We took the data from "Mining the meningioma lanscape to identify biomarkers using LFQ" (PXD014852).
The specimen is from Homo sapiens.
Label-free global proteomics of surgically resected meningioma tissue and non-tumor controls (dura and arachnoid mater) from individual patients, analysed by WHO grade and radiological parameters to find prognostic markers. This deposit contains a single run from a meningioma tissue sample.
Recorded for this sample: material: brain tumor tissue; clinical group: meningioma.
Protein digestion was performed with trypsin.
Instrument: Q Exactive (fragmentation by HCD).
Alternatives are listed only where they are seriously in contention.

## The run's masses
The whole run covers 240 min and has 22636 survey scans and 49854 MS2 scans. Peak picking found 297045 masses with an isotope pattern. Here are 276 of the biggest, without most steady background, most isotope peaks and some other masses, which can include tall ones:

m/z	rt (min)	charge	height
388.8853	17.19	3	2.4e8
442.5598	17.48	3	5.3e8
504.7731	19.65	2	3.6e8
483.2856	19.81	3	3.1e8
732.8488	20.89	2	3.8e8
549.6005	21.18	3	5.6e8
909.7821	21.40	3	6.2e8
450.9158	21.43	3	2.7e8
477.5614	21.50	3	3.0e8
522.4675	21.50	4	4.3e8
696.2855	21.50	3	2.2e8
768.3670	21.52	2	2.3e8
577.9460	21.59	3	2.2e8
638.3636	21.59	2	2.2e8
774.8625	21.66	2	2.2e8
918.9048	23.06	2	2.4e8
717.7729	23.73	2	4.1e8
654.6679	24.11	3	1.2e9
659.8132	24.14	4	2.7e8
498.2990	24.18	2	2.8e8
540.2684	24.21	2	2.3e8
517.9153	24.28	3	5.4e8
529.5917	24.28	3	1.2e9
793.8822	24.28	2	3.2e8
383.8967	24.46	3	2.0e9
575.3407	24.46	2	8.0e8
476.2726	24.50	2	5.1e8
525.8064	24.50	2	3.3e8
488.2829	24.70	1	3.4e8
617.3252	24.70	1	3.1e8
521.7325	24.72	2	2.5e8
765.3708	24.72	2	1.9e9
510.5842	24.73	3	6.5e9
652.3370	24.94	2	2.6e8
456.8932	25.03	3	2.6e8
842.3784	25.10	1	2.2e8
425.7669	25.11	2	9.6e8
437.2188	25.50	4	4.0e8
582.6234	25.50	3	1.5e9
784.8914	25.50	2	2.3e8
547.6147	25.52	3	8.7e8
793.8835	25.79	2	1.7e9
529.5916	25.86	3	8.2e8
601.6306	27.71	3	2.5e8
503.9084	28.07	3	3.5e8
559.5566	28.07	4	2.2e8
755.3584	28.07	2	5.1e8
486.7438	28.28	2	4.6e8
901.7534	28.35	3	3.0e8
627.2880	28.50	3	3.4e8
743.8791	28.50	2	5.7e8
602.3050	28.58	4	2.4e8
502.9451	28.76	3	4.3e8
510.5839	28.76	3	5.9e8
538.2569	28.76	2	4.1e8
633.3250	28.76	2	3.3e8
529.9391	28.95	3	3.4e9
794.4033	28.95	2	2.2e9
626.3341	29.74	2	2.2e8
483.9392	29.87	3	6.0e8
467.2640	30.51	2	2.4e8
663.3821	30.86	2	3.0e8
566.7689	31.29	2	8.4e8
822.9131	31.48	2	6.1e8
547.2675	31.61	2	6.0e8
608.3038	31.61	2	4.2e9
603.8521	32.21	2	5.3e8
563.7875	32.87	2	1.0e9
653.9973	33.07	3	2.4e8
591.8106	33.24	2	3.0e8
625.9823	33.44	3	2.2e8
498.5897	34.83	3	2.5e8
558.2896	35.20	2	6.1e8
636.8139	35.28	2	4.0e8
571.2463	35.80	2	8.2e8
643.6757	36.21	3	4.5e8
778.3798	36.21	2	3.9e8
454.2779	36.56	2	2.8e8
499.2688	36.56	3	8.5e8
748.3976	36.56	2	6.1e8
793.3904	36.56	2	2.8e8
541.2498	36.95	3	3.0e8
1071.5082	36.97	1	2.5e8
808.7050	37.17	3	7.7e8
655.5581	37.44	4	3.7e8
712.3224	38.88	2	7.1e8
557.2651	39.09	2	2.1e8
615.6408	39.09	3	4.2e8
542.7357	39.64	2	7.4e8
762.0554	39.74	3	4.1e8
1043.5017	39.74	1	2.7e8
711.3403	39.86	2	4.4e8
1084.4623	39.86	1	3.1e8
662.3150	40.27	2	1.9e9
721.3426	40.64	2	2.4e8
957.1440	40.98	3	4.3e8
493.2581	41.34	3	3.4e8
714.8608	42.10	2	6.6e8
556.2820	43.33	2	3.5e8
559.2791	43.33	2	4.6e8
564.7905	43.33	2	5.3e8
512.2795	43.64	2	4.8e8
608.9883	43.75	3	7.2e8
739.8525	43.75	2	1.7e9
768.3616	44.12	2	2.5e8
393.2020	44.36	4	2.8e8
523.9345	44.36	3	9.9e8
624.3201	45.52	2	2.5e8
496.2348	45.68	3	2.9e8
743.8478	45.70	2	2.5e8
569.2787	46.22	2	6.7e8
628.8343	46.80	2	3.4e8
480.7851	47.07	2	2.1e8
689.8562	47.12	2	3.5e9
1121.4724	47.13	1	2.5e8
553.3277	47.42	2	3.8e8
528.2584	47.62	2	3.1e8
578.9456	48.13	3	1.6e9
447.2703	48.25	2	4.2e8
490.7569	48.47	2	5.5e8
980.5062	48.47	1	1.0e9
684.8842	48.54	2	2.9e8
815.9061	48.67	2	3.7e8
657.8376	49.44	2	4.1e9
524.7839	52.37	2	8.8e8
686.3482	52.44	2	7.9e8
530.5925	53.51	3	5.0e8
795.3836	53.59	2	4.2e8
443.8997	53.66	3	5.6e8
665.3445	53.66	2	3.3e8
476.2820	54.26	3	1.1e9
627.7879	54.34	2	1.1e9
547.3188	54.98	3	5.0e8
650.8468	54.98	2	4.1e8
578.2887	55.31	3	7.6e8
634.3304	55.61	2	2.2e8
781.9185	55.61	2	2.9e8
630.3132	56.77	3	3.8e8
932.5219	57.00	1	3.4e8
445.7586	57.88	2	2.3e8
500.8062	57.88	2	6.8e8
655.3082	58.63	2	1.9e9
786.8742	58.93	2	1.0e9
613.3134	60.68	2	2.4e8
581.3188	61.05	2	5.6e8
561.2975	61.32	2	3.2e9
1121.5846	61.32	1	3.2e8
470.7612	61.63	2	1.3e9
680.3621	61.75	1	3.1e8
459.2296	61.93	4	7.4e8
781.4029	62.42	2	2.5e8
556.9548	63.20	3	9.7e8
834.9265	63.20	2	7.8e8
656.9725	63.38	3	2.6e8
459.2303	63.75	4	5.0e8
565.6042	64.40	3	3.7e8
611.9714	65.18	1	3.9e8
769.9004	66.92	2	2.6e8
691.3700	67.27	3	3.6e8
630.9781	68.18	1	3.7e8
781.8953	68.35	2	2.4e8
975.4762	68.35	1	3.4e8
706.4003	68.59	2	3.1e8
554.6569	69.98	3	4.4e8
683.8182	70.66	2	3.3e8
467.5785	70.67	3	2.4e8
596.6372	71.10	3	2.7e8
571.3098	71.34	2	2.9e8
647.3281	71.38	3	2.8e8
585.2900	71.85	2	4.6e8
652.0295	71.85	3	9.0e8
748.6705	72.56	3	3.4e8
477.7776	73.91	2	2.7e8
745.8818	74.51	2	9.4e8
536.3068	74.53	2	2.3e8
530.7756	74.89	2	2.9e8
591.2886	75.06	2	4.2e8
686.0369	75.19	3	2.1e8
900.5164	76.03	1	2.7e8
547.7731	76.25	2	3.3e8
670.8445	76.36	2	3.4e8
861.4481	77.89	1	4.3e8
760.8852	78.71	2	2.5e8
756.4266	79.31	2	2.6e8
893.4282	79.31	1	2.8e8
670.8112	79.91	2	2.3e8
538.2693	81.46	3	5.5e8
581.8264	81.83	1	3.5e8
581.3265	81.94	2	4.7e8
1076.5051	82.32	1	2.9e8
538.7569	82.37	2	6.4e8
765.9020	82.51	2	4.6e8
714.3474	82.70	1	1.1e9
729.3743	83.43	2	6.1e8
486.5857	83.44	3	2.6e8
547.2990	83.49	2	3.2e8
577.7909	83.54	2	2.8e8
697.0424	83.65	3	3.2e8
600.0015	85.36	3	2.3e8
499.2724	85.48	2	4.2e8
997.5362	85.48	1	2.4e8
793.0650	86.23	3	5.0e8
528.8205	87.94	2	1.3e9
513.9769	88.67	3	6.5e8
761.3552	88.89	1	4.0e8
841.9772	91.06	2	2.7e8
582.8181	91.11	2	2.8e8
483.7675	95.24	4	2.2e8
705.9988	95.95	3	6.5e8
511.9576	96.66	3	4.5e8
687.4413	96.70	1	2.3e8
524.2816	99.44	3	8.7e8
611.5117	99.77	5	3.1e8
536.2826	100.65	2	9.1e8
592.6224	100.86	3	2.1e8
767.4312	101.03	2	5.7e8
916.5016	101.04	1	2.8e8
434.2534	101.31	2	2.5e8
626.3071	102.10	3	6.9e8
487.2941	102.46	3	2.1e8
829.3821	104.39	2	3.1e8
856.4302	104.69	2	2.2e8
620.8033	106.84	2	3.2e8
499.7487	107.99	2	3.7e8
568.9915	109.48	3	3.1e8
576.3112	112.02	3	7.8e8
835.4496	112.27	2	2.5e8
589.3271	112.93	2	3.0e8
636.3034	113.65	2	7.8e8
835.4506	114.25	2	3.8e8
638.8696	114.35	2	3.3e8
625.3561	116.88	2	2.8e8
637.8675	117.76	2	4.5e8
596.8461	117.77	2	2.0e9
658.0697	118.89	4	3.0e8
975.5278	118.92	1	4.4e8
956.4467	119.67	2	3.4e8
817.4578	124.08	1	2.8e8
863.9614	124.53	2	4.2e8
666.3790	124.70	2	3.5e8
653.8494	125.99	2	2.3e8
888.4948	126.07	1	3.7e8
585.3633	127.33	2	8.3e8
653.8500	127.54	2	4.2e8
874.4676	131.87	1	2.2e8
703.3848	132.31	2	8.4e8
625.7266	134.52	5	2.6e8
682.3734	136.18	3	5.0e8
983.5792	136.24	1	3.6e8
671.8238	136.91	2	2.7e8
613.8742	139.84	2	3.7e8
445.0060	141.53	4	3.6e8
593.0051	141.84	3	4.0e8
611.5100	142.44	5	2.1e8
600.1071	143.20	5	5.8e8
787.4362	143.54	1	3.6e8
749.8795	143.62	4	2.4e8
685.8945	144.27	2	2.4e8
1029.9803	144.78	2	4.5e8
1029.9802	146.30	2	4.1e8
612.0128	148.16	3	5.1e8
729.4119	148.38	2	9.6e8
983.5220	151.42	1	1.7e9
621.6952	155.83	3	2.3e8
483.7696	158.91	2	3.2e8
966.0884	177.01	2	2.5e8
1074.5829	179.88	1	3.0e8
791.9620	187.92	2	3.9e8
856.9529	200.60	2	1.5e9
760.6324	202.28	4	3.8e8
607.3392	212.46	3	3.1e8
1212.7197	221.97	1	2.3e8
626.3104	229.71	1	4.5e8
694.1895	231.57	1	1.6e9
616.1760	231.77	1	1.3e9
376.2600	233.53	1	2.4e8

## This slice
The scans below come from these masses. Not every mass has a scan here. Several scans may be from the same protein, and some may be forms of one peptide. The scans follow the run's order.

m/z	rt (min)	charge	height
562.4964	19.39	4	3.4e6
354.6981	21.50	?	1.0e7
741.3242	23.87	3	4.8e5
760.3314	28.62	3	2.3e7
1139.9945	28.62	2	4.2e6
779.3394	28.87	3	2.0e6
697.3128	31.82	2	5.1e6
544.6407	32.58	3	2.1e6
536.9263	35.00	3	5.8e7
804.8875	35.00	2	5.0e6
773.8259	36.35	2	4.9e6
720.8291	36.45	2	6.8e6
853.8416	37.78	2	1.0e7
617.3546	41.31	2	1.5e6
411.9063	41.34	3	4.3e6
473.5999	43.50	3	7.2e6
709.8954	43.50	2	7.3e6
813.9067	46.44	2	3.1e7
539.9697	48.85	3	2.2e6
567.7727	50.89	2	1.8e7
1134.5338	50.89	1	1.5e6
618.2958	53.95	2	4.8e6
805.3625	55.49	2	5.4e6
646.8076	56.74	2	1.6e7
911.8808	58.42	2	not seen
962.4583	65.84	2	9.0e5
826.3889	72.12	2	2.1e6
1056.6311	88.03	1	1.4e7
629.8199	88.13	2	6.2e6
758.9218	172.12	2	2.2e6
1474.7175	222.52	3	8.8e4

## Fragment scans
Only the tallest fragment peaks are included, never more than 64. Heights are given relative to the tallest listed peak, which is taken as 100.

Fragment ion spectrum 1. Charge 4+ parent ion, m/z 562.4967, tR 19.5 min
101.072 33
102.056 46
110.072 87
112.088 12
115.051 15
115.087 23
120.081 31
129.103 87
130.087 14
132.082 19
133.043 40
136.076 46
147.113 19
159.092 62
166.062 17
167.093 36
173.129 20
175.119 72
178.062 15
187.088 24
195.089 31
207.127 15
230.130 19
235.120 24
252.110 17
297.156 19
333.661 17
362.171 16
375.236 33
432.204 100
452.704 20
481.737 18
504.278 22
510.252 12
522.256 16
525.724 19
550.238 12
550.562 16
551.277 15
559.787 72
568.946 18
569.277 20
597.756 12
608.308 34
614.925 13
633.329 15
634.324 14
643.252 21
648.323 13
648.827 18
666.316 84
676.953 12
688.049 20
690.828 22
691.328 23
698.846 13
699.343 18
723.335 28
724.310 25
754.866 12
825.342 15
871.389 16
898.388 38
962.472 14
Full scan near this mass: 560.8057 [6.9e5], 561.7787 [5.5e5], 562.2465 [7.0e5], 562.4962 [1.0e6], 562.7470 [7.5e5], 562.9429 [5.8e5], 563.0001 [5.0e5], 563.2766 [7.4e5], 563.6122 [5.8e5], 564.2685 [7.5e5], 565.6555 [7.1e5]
Match: RAWGHPC[+57.0215]EMC[+57.0215]PAQPHPC[+57.0215]R, 65%; or other, 35%
Interpreted peaks: 432.204: y3, 110.072: imm H, 666.316: y5, 175.119: y1, 159.092: imm W, 102.056: imm E, 133.043: imm C(cam), 608.308: b5, 101.072: imm Q, 643.252: b10++, 297.156: int(PAQ), 481.737: y8++, 333.661: y5++, 962.472: y8, 112.088: imm R-NH3

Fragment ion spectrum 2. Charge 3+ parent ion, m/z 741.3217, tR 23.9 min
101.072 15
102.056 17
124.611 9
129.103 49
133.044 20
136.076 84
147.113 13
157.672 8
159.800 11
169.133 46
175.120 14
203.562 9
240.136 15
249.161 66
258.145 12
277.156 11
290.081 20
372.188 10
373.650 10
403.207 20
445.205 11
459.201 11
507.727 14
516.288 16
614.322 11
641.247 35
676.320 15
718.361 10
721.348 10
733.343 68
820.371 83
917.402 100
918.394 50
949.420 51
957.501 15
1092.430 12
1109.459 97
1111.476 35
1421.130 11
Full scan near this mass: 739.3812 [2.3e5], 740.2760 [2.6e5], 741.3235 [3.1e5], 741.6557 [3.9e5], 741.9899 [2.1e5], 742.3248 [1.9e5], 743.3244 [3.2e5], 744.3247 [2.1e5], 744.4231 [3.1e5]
Match: YIGTHC[+57.0215]GQPVC[+57.0215]ESGC[+57.0215]LNGGR, 99%
Interpreted peaks: 917.402: b8, 1109.459: y10, 136.076: imm Y, 820.371: y8, 733.343: y7, 249.161: a2, 949.420: y9, 403.207: y4, 133.044: imm C(cam), 290.081: int(C[+57.0215]E), 102.056: imm E, 516.288: y5, 101.072: imm Q, 676.320: y6, 507.727: b9++, 175.120: y1, 1092.430: y10-NH3, 277.156: b2, 459.201: b8++

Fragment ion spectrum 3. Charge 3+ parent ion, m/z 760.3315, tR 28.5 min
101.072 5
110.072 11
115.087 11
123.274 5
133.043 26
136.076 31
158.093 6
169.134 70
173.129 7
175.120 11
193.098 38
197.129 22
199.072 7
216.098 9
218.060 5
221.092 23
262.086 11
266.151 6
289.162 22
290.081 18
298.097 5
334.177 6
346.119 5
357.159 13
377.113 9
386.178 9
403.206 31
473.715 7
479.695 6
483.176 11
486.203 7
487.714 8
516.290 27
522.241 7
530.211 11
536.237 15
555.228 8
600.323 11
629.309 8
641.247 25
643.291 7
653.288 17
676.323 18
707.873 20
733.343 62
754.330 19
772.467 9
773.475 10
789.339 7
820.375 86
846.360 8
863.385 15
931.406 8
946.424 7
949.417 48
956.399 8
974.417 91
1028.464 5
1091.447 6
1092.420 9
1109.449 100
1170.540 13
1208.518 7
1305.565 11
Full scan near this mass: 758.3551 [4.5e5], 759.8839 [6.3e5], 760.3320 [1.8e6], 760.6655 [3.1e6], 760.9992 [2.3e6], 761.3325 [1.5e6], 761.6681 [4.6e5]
Against scan 2, this peptide measures about 57.03 Da heavier. Shared peaks include scan 2's y1, y4, y5, y6, y7, y8, y9 and y10. Moved by the same mass, divided by the ion's charge: scan 2's b2 to 334.177 (b3 here), b8 to 974.417 (b9 here), b8++ to 487.714 (b9++ here), b9++ to 536.237 (b10++ here).
Match: GYIGTHC[+57.0215]GQPVC[+57.0215]ESGC[+57.0215]LNGGR, 99%
Interpreted peaks: 1109.449: y10, 974.417: b9, 820.375: y8, 169.134: int(PV-CO), 733.343: y7, 949.417: y9, 193.098: a2, 136.076: imm Y, 403.206: y4, 516.290: y5, 133.043: imm C(cam), 221.092: b2, 197.129: int(PV), 289.162: y3, 754.330: precursor-H2O+++, 676.323: y6, 290.081: int(C[+57.0215]E), 653.288: y12++, 536.237: b10++, 1170.540: b11, 357.159: int(PVC[+57.0215]), 110.072: imm H, 262.086: int(C[+57.0215]E-CO), 1305.565: y12, 175.120: y1, 483.176: int(HC[+57.0215]GQ), 1092.420: y10-NH3, 377.113: int(C[+57.0215]ES), 386.178: y4-NH3, 956.399: b9-H2O, 846.360: b8, 555.228: y10++, 931.406: y9-H2O, 487.714: b9++, 629.309: b6, 1208.518: y11, 486.203: int(PVC[+57.0215]E), 789.339: b7, 946.424: a9, 334.177: b3, 1091.447: y10-H2O, 158.093: y1-NH3, 346.119: int(C[+57.0215]GQ), 218.060: int(C[+57.0215]G), 298.097: int(HC[+57.0215]), 101.072: imm Q

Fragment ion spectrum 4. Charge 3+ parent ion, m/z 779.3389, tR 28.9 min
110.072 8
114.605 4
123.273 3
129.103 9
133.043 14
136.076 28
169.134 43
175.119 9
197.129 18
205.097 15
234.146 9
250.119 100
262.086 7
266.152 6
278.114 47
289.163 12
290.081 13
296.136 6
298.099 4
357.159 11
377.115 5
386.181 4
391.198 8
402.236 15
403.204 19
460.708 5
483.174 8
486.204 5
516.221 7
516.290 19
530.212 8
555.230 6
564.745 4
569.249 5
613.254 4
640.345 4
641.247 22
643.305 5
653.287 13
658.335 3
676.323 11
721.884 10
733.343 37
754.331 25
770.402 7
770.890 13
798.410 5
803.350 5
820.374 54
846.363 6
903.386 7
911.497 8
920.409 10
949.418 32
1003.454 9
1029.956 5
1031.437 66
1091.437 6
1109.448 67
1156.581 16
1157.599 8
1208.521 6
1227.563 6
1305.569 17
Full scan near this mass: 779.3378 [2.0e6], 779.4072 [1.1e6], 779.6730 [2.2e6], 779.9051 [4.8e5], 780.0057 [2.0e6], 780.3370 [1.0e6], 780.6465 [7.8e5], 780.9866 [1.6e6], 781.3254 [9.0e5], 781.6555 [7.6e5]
Relative to scan 3, this peptide measures about 57.02 Da heavier. Recurring here: scan 3's y7, y8, y9, y10, y10++, y11, y12 and y12++. Moved by the same mass: scan 3's b2 to 278.114, b3 to 391.198, b7 to 846.363, b8 to 903.386, b9 to 1031.437.
Match: [+57.0215]-GYIGTHC[+57.0215]GQPVC[+57.0215]ESGC[+57.0215]LNGGR, 70%; or other, 30%
Interpreted peaks: 250.119: a2, 1109.448: y10, 1031.437: b9, 820.374: y8, 278.114: b2, 169.134: int(PV-CO), 733.343: y7, 949.418: y9, 136.076: imm Y, 403.204: y4, 516.290: y5, 197.129: int(PV), 1305.569: y12, 133.043: imm C(cam), 653.287: y12++, 290.081: int(C[+57.0215]E), 289.163: y3, 676.323: y6, 357.159: int(PVC[+57.0215]), 175.119: y1, 391.198: b3, 110.072: imm H, 516.221: b9++, 903.386: b8, 262.086: int(C[+57.0215]E-CO), 555.230: y10++, 846.363: b7, 1091.437: y10-H2O, 1208.521: y11, 1227.563: b11, 296.136: int(GTH), 1029.956: y19++, 803.350: y8-NH3, 486.204: int(PVC[+57.0215]E), 377.115: int(C[+57.0215]ES), 298.099: int(HC[+57.0215]), 386.181: y4-NH3, 564.745: b10++

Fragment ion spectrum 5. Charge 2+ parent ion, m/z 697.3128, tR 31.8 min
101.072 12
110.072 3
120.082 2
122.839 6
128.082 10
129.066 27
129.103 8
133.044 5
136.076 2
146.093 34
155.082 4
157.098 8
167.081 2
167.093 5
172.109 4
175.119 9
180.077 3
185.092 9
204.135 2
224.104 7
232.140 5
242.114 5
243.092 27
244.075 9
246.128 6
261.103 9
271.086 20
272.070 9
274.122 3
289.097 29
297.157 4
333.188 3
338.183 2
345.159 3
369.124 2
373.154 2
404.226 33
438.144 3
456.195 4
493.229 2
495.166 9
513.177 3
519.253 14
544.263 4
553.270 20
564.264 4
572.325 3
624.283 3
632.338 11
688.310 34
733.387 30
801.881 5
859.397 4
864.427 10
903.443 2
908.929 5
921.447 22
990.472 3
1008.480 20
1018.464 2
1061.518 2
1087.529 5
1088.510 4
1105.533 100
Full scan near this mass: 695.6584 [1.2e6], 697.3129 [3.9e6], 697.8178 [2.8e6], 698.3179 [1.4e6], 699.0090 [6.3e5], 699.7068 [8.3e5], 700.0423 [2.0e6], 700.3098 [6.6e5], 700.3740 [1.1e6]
Match: QC[+57.0215]PSGMTLDATGR, 99%
Interpreted peaks: 1105.533: y11, 688.310: precursor-H2O++, 404.226: y4, 733.387: y7, 289.097: b2, 921.447: y9, 1008.480: y10, 271.086: b2-H2O, 553.270: y11++, 519.253: y5, 101.072: a1, 632.338: y6, 864.427: y8, 272.070: b2-NH3, 261.103: a2, 175.119: y1, 185.092: int(PS), 157.098: int(PS-CO), 224.104: int(PSG-H2O), 1087.529: y11-H2O, 242.114: int(PSG), 232.140: y2, 133.044: imm C(cam), 1088.510: y11-NH3, 544.263: y11-H2O++, 624.283: y12-H2O++, 333.188: y3, 513.177: b5-NH3, 990.472: y10-H2O, 373.154: int(PSGM), 903.443: y9-H2O, 369.124: b3-NH3, 167.081: int(PS-H2O)

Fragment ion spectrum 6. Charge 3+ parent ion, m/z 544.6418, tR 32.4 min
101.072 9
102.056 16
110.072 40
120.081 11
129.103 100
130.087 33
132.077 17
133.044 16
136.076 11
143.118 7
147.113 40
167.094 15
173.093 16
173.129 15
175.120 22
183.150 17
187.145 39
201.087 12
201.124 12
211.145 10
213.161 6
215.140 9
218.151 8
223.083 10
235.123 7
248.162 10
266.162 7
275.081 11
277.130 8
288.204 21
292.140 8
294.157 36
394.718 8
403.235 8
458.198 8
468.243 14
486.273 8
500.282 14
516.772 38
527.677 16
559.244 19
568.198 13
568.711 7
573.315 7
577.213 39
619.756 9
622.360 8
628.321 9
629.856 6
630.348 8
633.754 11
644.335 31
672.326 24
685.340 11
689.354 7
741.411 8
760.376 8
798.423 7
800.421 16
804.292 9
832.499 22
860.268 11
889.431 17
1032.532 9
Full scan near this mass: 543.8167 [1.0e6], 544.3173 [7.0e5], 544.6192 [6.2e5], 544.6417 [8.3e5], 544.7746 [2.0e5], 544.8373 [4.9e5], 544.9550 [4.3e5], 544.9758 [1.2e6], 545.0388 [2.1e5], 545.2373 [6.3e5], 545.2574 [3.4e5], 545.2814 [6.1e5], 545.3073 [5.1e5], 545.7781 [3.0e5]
Match: [+57.0215]-RGQC[+57.0215]IKPLFGAVTK, 35%; or other, 65%
Interpreted peaks: 129.103: y1-H2O, 147.113: y1, 130.087: y1-NH3, 644.335: a5, 672.326: b5, 832.499: y8, 559.244: b4, 133.044: imm C(cam), 800.421: b6, 201.124: y4-NH3++, 120.081: imm F, 248.162: y2, 101.072: imm Q, 622.360: y6

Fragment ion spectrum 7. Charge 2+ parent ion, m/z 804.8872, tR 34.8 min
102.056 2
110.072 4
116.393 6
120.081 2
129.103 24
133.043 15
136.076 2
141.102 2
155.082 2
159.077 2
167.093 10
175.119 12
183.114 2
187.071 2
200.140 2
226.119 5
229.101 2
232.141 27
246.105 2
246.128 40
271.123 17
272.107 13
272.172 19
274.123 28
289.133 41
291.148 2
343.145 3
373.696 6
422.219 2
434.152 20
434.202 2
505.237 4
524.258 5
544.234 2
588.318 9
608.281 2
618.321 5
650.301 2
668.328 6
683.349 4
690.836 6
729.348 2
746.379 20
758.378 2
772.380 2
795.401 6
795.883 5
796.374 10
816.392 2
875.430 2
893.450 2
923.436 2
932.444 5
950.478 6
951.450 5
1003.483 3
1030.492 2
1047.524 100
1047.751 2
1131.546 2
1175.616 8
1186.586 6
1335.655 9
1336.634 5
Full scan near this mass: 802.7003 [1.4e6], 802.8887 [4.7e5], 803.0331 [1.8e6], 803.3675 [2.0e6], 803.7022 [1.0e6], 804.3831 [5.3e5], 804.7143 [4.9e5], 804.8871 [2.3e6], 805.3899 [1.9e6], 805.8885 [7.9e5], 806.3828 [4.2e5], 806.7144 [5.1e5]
Match: C[+57.0215]IC[+57.0215]KPGFQLASDGR, 99%
Interpreted peaks: 1047.524: y10, 289.133: int(C[+57.0215]K), 246.128: a2, 274.123: b2, 232.141: y2, 746.379: y7, 434.152: b3, 133.043: a1, 175.119: y1, 796.374: precursor-NH3++, 1335.655: y12, 588.318: y11++, 1175.616: y11, 668.328: y12++, 373.696: y7++, 950.478: y9, 795.883: precursor-H2O++, 618.321: y6, 505.237: y5, 120.081: imm F, 893.450: y8, 1030.492: y10-NH3, 434.202: y4, 875.430: y8-H2O, 544.234: b4-H2O, 729.348: y7-NH3, 155.082: int(PG), 159.077: int(AS)

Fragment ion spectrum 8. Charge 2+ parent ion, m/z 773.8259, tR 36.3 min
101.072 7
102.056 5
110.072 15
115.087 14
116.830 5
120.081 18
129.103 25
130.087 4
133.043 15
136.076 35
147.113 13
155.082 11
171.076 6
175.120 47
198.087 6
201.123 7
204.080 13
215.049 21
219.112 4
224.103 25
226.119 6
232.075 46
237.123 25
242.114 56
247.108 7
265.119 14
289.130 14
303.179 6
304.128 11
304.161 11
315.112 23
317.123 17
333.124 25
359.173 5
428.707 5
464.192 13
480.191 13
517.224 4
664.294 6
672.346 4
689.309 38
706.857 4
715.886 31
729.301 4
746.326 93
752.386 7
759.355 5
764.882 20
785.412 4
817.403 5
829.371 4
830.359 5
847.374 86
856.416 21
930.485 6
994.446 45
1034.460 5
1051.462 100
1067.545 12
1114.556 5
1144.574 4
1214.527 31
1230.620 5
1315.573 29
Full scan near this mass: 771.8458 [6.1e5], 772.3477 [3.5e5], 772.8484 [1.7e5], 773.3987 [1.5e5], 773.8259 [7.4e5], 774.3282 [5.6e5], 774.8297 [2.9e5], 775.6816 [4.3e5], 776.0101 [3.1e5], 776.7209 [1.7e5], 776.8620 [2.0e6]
Match: AC[+57.0215]TYGFTGPQC[+57.0215]ER, 99%
Interpreted peaks: 1051.462: y9, 746.326: y6, 847.374: y7, 175.120: y1, 232.075: b2, 994.446: y8, 689.309: y5, 136.076: imm Y, 1214.527: y10, 1315.573: y11, 333.124: b3, 237.123: int(TY-CO), 315.112: b3-H2O, 120.081: imm F, 133.043: imm C(cam), 265.119: int(TY), 464.192: y3, 204.080: a2, 155.082: int(GP), 304.161: y2, 101.072: imm Q, 247.108: int(TY-H2O), 226.119: int(PQ), 102.056: imm E, 729.301: y6-NH3, 829.371: y7-H2O

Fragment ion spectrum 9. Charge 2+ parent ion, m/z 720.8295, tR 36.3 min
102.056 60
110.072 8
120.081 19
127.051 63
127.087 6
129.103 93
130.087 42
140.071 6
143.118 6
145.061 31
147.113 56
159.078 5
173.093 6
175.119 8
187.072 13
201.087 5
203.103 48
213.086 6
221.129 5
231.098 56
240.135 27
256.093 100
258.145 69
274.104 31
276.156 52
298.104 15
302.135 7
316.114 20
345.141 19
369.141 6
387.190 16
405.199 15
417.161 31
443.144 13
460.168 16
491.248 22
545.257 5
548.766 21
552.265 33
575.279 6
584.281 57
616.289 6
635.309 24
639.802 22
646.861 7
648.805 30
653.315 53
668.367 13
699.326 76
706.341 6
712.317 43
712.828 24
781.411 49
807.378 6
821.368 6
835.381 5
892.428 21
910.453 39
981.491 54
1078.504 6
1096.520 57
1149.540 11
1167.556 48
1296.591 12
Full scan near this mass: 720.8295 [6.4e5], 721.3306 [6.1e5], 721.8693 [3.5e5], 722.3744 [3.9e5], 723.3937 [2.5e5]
Match: [+43.0058]-TEADAEKTFEEK, 90%
Interpreted peaks: 256.093: b2-H2O, 129.103: y1-H2O, 258.145: y2-H2O, 102.056: imm E, 584.281: y10++, 1096.520: y9, 147.113: y1, 981.491: y8, 653.315: y5, 276.156: y2, 781.411: y6, 1167.556: y10, 712.317: precursor-NH3++, 130.087: y1-NH3, 910.453: y7, 552.265: y4, 145.061: b1, 274.104: b2, 648.805: y11++, 635.309: y5-H2O, 639.802: y11-H2O++, 491.248: y8++, 548.766: y9++, 316.114: int(EAD), 345.141: b3, 120.081: imm F, 460.168: b4, 387.190: y3-H2O, 298.104: int(EAD-H2O), 405.199: y3, 187.072: int(AD), 1296.591: y11, 1149.540: y10-H2O, 1078.504: y9-H2O, 173.093: int(EA-CO), 575.279: y10-H2O++, 201.087: int(EA), 159.078: int(AD-CO)

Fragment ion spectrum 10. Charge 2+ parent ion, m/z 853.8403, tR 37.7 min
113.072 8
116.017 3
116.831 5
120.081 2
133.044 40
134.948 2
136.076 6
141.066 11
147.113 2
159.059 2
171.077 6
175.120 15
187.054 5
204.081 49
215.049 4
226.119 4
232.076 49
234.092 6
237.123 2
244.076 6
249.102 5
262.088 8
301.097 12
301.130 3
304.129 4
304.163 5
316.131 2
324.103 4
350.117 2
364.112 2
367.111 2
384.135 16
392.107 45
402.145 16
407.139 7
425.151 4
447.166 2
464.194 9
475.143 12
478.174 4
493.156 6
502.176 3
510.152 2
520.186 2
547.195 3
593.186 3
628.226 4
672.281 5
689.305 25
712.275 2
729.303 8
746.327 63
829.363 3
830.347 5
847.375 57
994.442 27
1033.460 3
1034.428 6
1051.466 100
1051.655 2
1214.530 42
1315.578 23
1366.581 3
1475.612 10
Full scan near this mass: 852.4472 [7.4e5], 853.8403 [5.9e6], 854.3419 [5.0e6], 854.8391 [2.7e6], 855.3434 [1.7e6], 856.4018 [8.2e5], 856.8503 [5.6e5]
Against scan 8, this peptide measures about 160.03 Da heavier. Recurring here: that scan's y3, y5, y6, y7, y8, y9, y10 and y11. Shifted by that mass: that scan's b2 to 392.107 (b3 here), b3 to 493.156 (b4 here).
Match: C[+57.0215]AC[+57.0215]TYGFTGPQC[+57.0215]ER, 99%
Interpreted peaks: 1051.466: y9, 746.327: y6, 847.375: y7, 204.081: a2, 232.076: b2, 392.107: b3, 1214.530: y10, 133.044: a1, 994.442: y8, 689.305: y5, 1315.578: y11, 175.120: y1, 475.143: b4-H2O, 1475.612: y12, 464.194: y3, 262.088: int(C[+57.0215]T), 729.303: y6-NH3, 407.139: int(C[+57.0215]TY-H2O), 244.076: int(C[+57.0215]T-H2O), 234.092: int(C[+57.0215]T-CO), 493.156: b4, 136.076: imm Y, 304.163: y2, 672.281: y5-NH3, 830.347: y7-NH3, 226.119: int(PQ), 425.151: int(C[+57.0215]TY), 829.363: y7-H2O, 1033.460: y9-H2O, 364.112: a3, 447.166: y3-NH3, 120.081: imm F

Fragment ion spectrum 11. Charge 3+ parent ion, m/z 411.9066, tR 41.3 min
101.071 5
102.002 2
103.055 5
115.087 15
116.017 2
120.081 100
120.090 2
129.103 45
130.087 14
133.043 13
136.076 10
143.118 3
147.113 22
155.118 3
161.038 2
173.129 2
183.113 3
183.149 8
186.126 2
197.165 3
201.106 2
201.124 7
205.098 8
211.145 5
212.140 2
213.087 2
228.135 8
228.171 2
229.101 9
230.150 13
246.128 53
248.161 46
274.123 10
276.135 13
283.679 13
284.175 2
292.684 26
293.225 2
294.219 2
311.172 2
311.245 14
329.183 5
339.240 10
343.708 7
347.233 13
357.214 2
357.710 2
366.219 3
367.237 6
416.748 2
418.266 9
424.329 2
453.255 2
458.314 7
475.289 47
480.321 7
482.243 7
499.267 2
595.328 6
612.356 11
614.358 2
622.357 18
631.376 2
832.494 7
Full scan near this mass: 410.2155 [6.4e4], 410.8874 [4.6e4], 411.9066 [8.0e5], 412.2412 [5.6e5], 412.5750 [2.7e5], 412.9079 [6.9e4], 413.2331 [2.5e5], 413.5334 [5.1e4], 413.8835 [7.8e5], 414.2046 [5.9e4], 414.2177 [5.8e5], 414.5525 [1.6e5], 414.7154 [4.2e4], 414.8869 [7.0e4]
Match: C[+57.0215]IKPLFGAVTK, 99%
Interpreted peaks: 120.081: imm F, 246.128: a2, 475.289: y5, 248.161: y2, 129.103: y1-H2O, 147.113: y1, 622.357: y6, 130.087: y1-NH3, 230.150: y2-H2O, 133.043: a1, 276.135: int(FGA), 347.233: y3, 612.356: b5, 274.123: b2, 339.240: int(IKP), 418.266: y4, 183.149: int(PL-CO), 205.098: int(FG), 228.135: int(GAV), 201.124: y4-NH3++, 832.494: y8, 482.243: b4-NH3, 595.328: b5-NH3, 211.145: int(PL), 329.183: int(GAVT), 499.267: b4, 416.748: y8++

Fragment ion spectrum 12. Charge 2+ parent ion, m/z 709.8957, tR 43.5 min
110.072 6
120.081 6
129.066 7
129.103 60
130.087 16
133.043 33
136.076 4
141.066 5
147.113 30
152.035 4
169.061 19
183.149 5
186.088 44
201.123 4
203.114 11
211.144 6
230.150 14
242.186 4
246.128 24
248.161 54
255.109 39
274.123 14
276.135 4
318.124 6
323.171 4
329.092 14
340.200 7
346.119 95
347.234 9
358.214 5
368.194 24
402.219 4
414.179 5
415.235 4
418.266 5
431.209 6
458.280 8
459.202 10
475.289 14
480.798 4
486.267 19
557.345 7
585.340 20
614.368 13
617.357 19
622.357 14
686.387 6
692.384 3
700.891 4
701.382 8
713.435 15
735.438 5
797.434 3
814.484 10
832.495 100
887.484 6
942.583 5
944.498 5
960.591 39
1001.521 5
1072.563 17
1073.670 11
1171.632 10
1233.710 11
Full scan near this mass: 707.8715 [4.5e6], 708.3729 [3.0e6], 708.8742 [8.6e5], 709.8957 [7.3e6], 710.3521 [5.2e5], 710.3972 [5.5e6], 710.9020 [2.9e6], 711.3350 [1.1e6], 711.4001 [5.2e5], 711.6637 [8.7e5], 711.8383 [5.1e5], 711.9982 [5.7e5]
Relative to scan 11, the neutral mass is about 185.08 Da heavier. The peaks in common include that scan's y1, y2, y3, y4, y5, y6 and y8. Shifted by that mass: that scan's b2 to 459.202 (b4 here), b5 to 797.434 (b7 here).
Match: GQC[+57.0215]IKPLFGAVTK, 99%
Interpreted peaks: 832.495: y8, 346.119: b3, 129.103: y1-H2O, 248.161: y2, 186.088: b2, 960.591: y9, 133.043: imm C(cam), 147.113: y1, 246.128: int(C[+57.0215]I-CO), 585.340: int(PLFGAV), 617.357: y11++, 169.061: b2-NH3, 1072.563: b10, 130.087: y1-NH3, 230.150: y2-H2O, 329.092: b3-NH3, 622.357: y6, 475.289: y5, 274.123: int(C[+57.0215]I), 1073.670: y10, 1233.710: y11, 814.484: y8-H2O, 459.202: b4, 1171.632: b11, 347.234: y3, 701.382: precursor-NH3++, 129.066: int(GA), 120.081: imm F, 431.209: a4, 318.124: a3, 211.144: int(PL), 358.214: int(PLF), 183.149: int(PL-CO), 1001.521: b9, 944.498: b8, 735.438: y7, 418.266: y4, 942.583: y9-H2O, 242.186: int(IK), 402.219: int(C[+57.0215]IK), 276.135: int(FGA), 201.123: int(VT), 415.235: int(PLFG), 480.798: y9++, 700.891: precursor-H2O++, 797.434: b7

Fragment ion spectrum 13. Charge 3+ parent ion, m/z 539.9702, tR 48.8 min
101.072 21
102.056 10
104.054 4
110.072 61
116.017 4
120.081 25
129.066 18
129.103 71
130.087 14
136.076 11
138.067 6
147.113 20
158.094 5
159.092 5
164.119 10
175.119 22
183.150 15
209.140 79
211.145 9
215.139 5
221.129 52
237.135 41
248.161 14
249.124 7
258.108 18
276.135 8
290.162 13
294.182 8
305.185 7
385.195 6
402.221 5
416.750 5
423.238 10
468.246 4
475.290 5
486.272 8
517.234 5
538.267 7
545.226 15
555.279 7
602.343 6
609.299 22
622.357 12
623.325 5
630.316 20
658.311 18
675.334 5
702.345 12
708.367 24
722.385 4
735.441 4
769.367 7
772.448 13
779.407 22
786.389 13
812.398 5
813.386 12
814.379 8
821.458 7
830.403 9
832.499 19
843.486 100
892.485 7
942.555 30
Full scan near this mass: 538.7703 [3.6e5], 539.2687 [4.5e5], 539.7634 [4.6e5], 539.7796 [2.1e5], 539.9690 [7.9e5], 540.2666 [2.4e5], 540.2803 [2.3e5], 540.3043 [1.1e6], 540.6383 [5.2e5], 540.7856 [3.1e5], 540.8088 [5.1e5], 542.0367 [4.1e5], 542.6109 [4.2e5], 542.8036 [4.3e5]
Relative to scan 12, this peptide measures about 199.11 Da heavier. Recurring here: scan 12's y1, y2, y5, y6, y7 and y8. Shifted by that mass: that scan's b2 to 385.195 (b3 here), b3 to 545.226 (b4 here), b4 to 658.311 (b5 here).
Match: [+43.0058]-RGQC[+57.0215]IKPLFGAVTK, 85%; or other, 15%
Interpreted peaks: 129.103: y1-H2O, 120.081: imm F, 101.072: imm Q, 630.316: a5, 147.113: y1, 832.499: y8, 658.311: b5, 545.226: b4, 130.087: y1-NH3, 248.161: y2, 622.357: y6, 385.195: b3, 416.750: y8++, 475.290: y5, 517.234: a4, 735.441: y7

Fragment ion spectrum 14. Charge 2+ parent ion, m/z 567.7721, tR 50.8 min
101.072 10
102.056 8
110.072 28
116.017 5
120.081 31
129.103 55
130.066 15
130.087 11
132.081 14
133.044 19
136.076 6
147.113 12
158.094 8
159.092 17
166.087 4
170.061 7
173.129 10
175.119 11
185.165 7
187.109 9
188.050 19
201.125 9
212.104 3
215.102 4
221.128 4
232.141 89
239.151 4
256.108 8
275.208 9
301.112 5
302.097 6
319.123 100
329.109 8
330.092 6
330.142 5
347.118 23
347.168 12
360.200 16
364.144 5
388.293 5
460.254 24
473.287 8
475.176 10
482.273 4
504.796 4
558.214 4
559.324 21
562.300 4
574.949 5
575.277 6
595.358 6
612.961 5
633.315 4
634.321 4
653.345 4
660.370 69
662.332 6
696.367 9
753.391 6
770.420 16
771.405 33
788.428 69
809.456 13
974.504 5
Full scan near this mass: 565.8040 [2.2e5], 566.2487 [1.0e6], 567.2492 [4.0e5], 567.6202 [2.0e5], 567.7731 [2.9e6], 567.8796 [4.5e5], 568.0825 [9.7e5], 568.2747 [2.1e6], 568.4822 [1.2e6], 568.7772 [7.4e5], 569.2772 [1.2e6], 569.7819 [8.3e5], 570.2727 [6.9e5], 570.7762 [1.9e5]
Match: C[+57.0215]WQTVIDGR, 99%
Interpreted peaks: 319.123: a2, 232.141: y2, 660.370: y6, 788.428: y7, 771.405: y7-NH3, 460.254: y4, 347.118: b2, 559.324: y5, 133.044: a1, 159.092: imm W, 770.420: y7-H2O, 347.168: y3, 175.119: y1, 475.176: b3, 101.072: imm Q, 173.129: int(TV-CO), 201.125: int(TV), 329.109: b2-H2O, 158.094: y1-NH3, 330.142: y3-NH3, 974.504: y8, 558.214: b4-H2O

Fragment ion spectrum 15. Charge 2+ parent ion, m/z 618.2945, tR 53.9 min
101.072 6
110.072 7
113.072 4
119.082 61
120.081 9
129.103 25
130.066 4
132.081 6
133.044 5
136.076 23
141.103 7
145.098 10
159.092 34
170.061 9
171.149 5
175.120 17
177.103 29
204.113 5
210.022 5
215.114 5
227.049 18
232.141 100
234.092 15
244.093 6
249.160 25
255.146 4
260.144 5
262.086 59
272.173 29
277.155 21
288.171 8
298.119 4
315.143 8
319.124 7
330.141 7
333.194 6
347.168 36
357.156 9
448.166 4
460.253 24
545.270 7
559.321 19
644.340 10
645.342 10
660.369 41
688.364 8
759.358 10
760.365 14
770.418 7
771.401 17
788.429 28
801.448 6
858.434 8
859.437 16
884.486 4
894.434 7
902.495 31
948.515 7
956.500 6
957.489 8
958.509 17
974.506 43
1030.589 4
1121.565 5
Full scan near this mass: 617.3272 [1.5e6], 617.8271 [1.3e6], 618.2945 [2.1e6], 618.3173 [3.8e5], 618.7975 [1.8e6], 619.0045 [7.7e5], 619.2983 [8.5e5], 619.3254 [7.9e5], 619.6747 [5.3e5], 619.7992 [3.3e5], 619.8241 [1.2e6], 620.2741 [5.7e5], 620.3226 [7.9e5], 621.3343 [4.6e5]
Relative to scan 14, this peptide measures about 101.04 Da heavier. Recurring here: scan 14's y1, y2, y3, y4, y5, y6, y7 and y8. Shifted by that mass: scan 14's b2 to 448.166 (b3 here).
Match: TC[+57.0215]WQTVIDGR, 99%
Interpreted peaks: 232.141: y2, 262.086: b2, 974.506: y8, 660.369: y6, 347.168: y3, 159.092: imm W, 788.429: y7, 460.253: y4, 559.321: y5, 771.401: y7-NH3, 175.120: y1, 234.092: a2, 957.489: y8-NH3, 770.418: y7-H2O, 330.141: y3-NH3, 956.500: y8-H2O, 101.072: imm Q, 215.114: y2-NH3, 133.044: imm C(cam), 448.166: b3

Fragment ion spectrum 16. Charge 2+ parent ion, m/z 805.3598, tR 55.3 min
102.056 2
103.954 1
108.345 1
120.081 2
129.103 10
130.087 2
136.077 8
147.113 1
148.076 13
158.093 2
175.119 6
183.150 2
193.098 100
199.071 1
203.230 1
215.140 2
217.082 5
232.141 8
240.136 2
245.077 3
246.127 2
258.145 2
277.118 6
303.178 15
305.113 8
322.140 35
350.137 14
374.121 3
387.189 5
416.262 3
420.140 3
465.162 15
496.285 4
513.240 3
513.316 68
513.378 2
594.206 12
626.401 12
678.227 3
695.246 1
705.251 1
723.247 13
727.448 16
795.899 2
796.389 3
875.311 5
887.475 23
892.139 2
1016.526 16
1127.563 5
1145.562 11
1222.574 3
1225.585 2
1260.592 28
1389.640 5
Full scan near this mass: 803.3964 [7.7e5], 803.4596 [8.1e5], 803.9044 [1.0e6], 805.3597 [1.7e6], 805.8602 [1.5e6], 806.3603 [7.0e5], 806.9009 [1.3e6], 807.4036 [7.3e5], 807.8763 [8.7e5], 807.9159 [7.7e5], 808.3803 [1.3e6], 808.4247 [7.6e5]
Match: [+57.0215]-YEDEEC[+57.0215]TLPIAGR, 90%
Interpreted peaks: 193.098: a1, 513.316: y5, 322.140: a2, 1260.592: y11, 887.475: y8, 1016.526: y9, 727.448: y7, 465.162: b3, 303.178: y3, 350.137: b2, 723.247: b5, 594.206: b4, 626.401: y6, 1145.562: y10, 136.077: imm Y, 232.141: y2, 175.119: y1, 217.082: int(ED-CO), 1389.640: y12, 1127.563: y10-H2O, 496.285: y5-NH3, 374.121: int(EDE), 416.262: y4, 245.077: int(ED), 102.056: imm E, 158.093: y1-NH3, 215.140: int(TL)

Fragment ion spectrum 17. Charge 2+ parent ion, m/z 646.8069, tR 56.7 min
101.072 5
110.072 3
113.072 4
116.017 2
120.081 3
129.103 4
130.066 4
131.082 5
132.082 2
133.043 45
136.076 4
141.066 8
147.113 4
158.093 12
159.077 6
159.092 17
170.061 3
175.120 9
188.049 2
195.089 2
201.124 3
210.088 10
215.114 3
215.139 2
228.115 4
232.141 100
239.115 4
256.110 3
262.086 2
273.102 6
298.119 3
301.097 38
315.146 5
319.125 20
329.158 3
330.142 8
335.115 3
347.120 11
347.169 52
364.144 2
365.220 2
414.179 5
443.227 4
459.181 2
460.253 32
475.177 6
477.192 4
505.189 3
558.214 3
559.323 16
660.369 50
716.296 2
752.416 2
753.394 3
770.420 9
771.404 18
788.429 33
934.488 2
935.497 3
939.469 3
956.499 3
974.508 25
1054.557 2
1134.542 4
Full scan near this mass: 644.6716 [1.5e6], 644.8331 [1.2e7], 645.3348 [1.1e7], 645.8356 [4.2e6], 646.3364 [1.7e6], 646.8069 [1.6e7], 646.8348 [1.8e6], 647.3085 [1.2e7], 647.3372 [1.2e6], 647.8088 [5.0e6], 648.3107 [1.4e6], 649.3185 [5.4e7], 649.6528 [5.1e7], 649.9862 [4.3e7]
Against scan 15, this peptide measures about 57.02 Da heavier. Recurring here: scan 15's y1, y2, y3, y4, y5, y6, y7 and y8. Moved by the same mass: scan 15's b3 to 505.189 (b4 here).
Match: GTC[+57.0215]WQTVIDGR, 99%
Interpreted peaks: 232.141: y2, 347.169: y3, 660.369: y6, 133.043: imm C(cam), 301.097: b3-H2O, 788.429: y7, 460.253: y4, 974.508: y8, 319.125: int(C[+57.0215]W-CO), 771.404: y7-NH3, 159.092: imm W, 559.323: y5, 158.093: y1-NH3, 347.120: int(C[+57.0215]W), 175.120: y1, 770.420: y7-H2O, 330.142: y3-NH3, 141.066: b2-H2O, 475.177: int(C[+57.0215]WQ), 159.077: b2, 131.082: a2, 101.072: imm Q, 315.146: int(WQ), 477.192: a4, 1134.542: y9, 443.227: y4-NH3, 201.124: int(TV), 215.114: y2-NH3, 956.499: y8-H2O, 505.189: b4, 329.158: y3-H2O, 262.086: int(TC[+57.0215])

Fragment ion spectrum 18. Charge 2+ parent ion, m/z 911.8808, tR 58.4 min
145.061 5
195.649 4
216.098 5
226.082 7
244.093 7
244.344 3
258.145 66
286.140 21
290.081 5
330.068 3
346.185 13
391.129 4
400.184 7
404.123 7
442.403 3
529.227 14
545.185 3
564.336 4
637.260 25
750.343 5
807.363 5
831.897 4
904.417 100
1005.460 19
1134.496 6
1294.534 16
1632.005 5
Match: [+57.0215]-DINEC[+57.0215]ETPGIC[+57.0215]MNGR, 70%; or other, 30%
Interpreted peaks: 904.417: y8, 258.145: a2, 637.260: y5, 286.140: b2, 1005.460: y9, 1294.534: y11, 529.227: b4, 346.185: y3, 404.123: int(NEC[+57.0215]), 400.184: b3, 226.082: int(NE-H2O), 244.093: int(NE), 1134.496: y10, 807.363: y7, 145.061: a1, 290.081: int(EC[+57.0215]), 750.343: y6, 216.098: int(NE-CO), 391.129: int(C[+57.0215]ET)

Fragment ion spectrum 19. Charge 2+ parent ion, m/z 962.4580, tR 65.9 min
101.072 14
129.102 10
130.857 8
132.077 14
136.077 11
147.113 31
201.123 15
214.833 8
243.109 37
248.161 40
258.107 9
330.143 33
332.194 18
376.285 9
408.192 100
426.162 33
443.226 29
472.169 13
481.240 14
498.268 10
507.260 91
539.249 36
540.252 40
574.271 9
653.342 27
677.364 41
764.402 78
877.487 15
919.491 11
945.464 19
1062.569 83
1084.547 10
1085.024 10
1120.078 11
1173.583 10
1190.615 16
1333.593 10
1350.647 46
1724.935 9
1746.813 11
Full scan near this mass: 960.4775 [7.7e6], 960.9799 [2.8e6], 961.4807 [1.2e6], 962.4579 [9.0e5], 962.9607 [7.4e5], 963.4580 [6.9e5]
Match: ISNQMC[+57.0215]QGQLSGIVC[+57.0215]TK, 99%
Interpreted peaks: 408.192: y3, 507.260: y4, 1062.569: y10, 764.402: y7, 1350.647: y12, 677.364: y6, 248.161: y2, 243.109: int(NQ), 330.143: int(SNQ), 147.113: y1, 443.226: b4, 1190.615: y11, 201.123: b2, 877.487: y8, 101.072: imm Q, 1173.583: y11-NH3, 129.102: y1-H2O, 574.271: b5

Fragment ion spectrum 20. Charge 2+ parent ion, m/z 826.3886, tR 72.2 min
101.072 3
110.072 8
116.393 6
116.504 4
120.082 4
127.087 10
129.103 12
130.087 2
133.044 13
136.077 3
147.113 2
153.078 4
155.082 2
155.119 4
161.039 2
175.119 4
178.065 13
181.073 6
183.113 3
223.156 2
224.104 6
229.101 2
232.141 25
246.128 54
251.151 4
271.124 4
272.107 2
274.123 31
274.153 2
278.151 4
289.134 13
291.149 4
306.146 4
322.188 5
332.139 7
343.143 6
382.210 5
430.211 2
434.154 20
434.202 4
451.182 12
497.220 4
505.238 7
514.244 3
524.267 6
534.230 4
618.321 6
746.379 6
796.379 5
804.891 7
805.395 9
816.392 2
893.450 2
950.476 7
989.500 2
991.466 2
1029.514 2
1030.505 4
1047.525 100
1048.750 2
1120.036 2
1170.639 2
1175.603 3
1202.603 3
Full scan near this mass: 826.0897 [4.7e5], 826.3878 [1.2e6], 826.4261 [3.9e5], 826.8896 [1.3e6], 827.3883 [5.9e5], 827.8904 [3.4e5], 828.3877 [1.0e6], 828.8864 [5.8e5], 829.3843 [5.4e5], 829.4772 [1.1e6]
Against scan 7, the neutral mass is about 43.00 Da heavier. The peaks in common include that scan's y2, y4, y5, y6, y7, y8, y9 and y10.
Match: C[+57.0215]IC[+57.0215]K[+43.0058]PGFQLASDGR, 90%
Interpreted peaks: 1047.525: y10, 246.128: a2, 274.123: b2, 232.141: y2, 434.154: b3, 133.044: a1, 127.087: int(PG-CO), 950.476: y9, 505.238: y5, 332.139: int(C[+57.0215]K[+43.0058]), 524.267: y10++, 746.379: y7, 618.321: y6, 1030.505: y10-NH3, 434.202: y4, 120.082: imm F, 175.119: y1, 101.072: imm Q, 155.082: int(PG), 1029.514: y10-H2O, 430.211: int(PGFQ), 893.450: y8

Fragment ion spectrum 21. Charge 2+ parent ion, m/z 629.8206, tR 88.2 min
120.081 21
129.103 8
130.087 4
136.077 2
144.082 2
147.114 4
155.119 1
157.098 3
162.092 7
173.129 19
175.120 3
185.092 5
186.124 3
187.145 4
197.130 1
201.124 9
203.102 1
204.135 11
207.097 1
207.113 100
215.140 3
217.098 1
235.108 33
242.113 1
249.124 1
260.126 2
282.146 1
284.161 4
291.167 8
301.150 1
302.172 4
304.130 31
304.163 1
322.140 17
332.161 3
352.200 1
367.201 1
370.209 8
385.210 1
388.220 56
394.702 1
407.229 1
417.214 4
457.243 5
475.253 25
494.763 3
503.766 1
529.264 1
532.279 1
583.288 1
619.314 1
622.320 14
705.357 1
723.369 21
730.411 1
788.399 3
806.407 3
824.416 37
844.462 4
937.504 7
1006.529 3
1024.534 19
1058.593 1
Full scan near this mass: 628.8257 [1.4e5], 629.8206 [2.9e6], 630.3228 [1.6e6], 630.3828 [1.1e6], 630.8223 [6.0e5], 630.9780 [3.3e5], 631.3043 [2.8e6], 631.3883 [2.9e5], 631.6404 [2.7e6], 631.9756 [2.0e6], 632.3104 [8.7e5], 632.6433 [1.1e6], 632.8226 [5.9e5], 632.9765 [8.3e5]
Match: SFSLTTFSPSGK, 99%
Interpreted peaks: 207.113: a2, 388.220: y4, 824.416: y8, 235.108: b2, 304.130: b3-H2O, 475.253: y5, 723.369: y7, 120.081: imm F, 1024.534: y10, 173.129: int(SL-CO), 322.140: b3, 622.320: y6, 204.135: y2, 201.124: int(SL), 370.209: y4-H2O, 291.167: y3, 129.103: y1-H2O, 937.504: y9, 185.092: int(SP), 457.243: y5-H2O, 284.161: int(SLT-H2O), 417.214: b4-H2O, 302.172: int(SLT), 130.087: y1-NH3, 187.145: int(LT-CO), 147.114: y1, 332.161: int(FSP), 1006.529: y10-H2O, 215.140: int(LT), 157.098: int(SP-CO), 186.124: y2-H2O, 806.407: y8-H2O, 503.766: y10-H2O++, 242.113: int(PSG), 249.124: int(TF), 217.098: b2-H2O, 705.357: y7-H2O, 619.314: b6-H2O, 203.102: int(TT), 197.130: int(LT-H2O)

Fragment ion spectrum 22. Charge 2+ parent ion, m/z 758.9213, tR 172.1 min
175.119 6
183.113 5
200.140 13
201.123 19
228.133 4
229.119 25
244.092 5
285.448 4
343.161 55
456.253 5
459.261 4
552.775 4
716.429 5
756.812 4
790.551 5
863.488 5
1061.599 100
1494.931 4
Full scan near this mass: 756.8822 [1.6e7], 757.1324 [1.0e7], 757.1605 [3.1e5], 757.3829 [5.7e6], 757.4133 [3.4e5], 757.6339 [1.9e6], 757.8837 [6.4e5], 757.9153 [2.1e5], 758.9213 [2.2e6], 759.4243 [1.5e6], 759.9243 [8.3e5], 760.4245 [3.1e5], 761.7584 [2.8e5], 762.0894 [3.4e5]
Match: VENLPTFLVELSR, 99%
Interpreted peaks: 1061.599: y9, 343.161: b3, 229.119: b2, 201.123: a2, 200.140: int(NL-CO), 175.119: y1, 244.092: int(EN), 716.429: y6, 863.488: y7, 228.133: int(NL), 459.261: int(LPTF)

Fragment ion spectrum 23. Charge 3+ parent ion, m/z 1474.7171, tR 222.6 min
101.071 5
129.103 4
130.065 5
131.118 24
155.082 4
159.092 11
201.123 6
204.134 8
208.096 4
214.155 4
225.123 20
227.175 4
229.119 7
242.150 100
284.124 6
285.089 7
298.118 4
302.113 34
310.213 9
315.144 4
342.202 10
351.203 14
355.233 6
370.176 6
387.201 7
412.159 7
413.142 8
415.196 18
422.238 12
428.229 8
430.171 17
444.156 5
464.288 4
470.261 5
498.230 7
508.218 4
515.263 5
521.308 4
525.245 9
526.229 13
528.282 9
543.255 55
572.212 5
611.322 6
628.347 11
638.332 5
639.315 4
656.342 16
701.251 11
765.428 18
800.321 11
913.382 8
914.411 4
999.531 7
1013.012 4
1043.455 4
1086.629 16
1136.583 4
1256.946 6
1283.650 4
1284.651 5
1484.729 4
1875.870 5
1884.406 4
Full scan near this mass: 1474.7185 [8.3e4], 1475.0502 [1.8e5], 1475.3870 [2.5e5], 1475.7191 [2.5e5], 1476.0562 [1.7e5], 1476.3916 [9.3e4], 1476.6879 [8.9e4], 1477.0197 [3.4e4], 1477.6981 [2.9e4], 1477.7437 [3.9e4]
Match: LQWDIPGEC[+57.0215]QEVIETSLNTANLLANDVDFHSFPFVAFGK, 90%
Interpreted peaks: 242.150: b2, 543.255: b4, 302.113: int(WD), 225.123: b2-NH3, 765.428: y7, 415.196: int(WDI), 430.171: int(QWD), 656.342: b5, 351.203: y3, 526.229: b4-NH3, 422.238: y4, 628.347: a5, 159.092: imm W, 701.251: int(PGEC[+57.0215]QE), 342.202: int(EVI), 525.245: b4-H2O, 204.134: y2, 428.229: b3, 229.119: int(DI), 999.531: y9, 284.124: int(PGE), 201.123: int(SL), 444.156: int(PGEC[+57.0215]), 572.212: int(PGEC[+57.0215]Q), 470.261: int(QEVI), 101.071: imm Q, 1284.651: y11 13C, 638.332: b5-H2O, 515.263: a4, 227.175: int(LL), 521.308: y5, 1283.650: y11, 214.155: a2, 155.082: int(PG), 1136.583: y10, 639.315: b5-NH3, 315.144: int(QW), 129.103: y1-H2O

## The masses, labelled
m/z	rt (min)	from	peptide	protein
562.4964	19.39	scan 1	RAWGHPC[+57.0215]EMC[+57.0215]PAQPHPC[+57.0215]R (uncertain)	FBN1, if the peptide is right
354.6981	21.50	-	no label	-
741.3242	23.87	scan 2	YIGTHC[+57.0215]GQPVC[+57.0215]ESGC[+57.0215]LNGGR	FBN1
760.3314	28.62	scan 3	GYIGTHC[+57.0215]GQPVC[+57.0215]ESGC[+57.0215]LNGGR	FBN1
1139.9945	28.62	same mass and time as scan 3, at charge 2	GYIGTHC[+57.0215]GQPVC[+57.0215]ESGC[+57.0215]LNGGR	FBN1
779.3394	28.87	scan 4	[+57.0215]-GYIGTHC[+57.0215]GQPVC[+57.0215]ESGC[+57.0215]LNGGR (uncertain)	FBN1, if the peptide is right
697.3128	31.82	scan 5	QC[+57.0215]PSGMTLDATGR	FBN1
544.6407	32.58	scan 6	[+57.0215]-RGQC[+57.0215]IKPLFGAVTK (only a guess)	FBN1, if the peptide is right
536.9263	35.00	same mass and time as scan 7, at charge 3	C[+57.0215]IC[+57.0215]KPGFQLASDGR	FBN1
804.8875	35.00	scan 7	C[+57.0215]IC[+57.0215]KPGFQLASDGR	FBN1
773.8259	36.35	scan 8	AC[+57.0215]TYGFTGPQC[+57.0215]ER	FBN1
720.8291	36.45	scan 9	[+43.0058]-TEADAEKTFEEK	NCL
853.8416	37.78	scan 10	C[+57.0215]AC[+57.0215]TYGFTGPQC[+57.0215]ER	FBN1
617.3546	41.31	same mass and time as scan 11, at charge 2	C[+57.0215]IKPLFGAVTK	FBN1
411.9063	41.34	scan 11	C[+57.0215]IKPLFGAVTK	FBN1
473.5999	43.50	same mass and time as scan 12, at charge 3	GQC[+57.0215]IKPLFGAVTK	FBN1
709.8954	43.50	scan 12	GQC[+57.0215]IKPLFGAVTK	FBN1
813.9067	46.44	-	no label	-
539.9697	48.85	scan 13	[+43.0058]-RGQC[+57.0215]IKPLFGAVTK	FBN1
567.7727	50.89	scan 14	C[+57.0215]WQTVIDGR	FBN1
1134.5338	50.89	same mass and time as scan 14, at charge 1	C[+57.0215]WQTVIDGR	FBN1
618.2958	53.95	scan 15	TC[+57.0215]WQTVIDGR	FBN1
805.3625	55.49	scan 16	[+57.0215]-YEDEEC[+57.0215]TLPIAGR	FBN1
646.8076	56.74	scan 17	GTC[+57.0215]WQTVIDGR	FBN1
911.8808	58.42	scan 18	[+57.0215]-DINEC[+57.0215]ETPGIC[+57.0215]MNGR (uncertain)	FBN1, if the peptide is right
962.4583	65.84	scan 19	ISNQMC[+57.0215]QGQLSGIVC[+57.0215]TK	FBN1
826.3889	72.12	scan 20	C[+57.0215]IC[+57.0215]K[+43.0058]PGFQLASDGR	FBN1
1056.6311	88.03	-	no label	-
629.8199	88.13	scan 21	SFSLTTFSPSGK	PSMA2
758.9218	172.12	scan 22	VENLPTFLVELSR	KPNB1
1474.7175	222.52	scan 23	LQWDIPGEC[+57.0215]QEVIETSLNTANLLANDVDFHSFPFVAFGK	CPT1A

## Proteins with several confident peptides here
- Scans 2, 3, 5, 7, 8, 10, 11, 12, 13, 14, 15, 16, 17, 19 and 20: 14 peptides of Fibrillin-1 (FBN1, P35555). These scans cover residues 139-159, 166-179, 190-206, 596-609, 667-680, 851-861, 936-948 and 962-974 of its 2871 residues. Scans 1, 4, 6 and 18 may belong here too.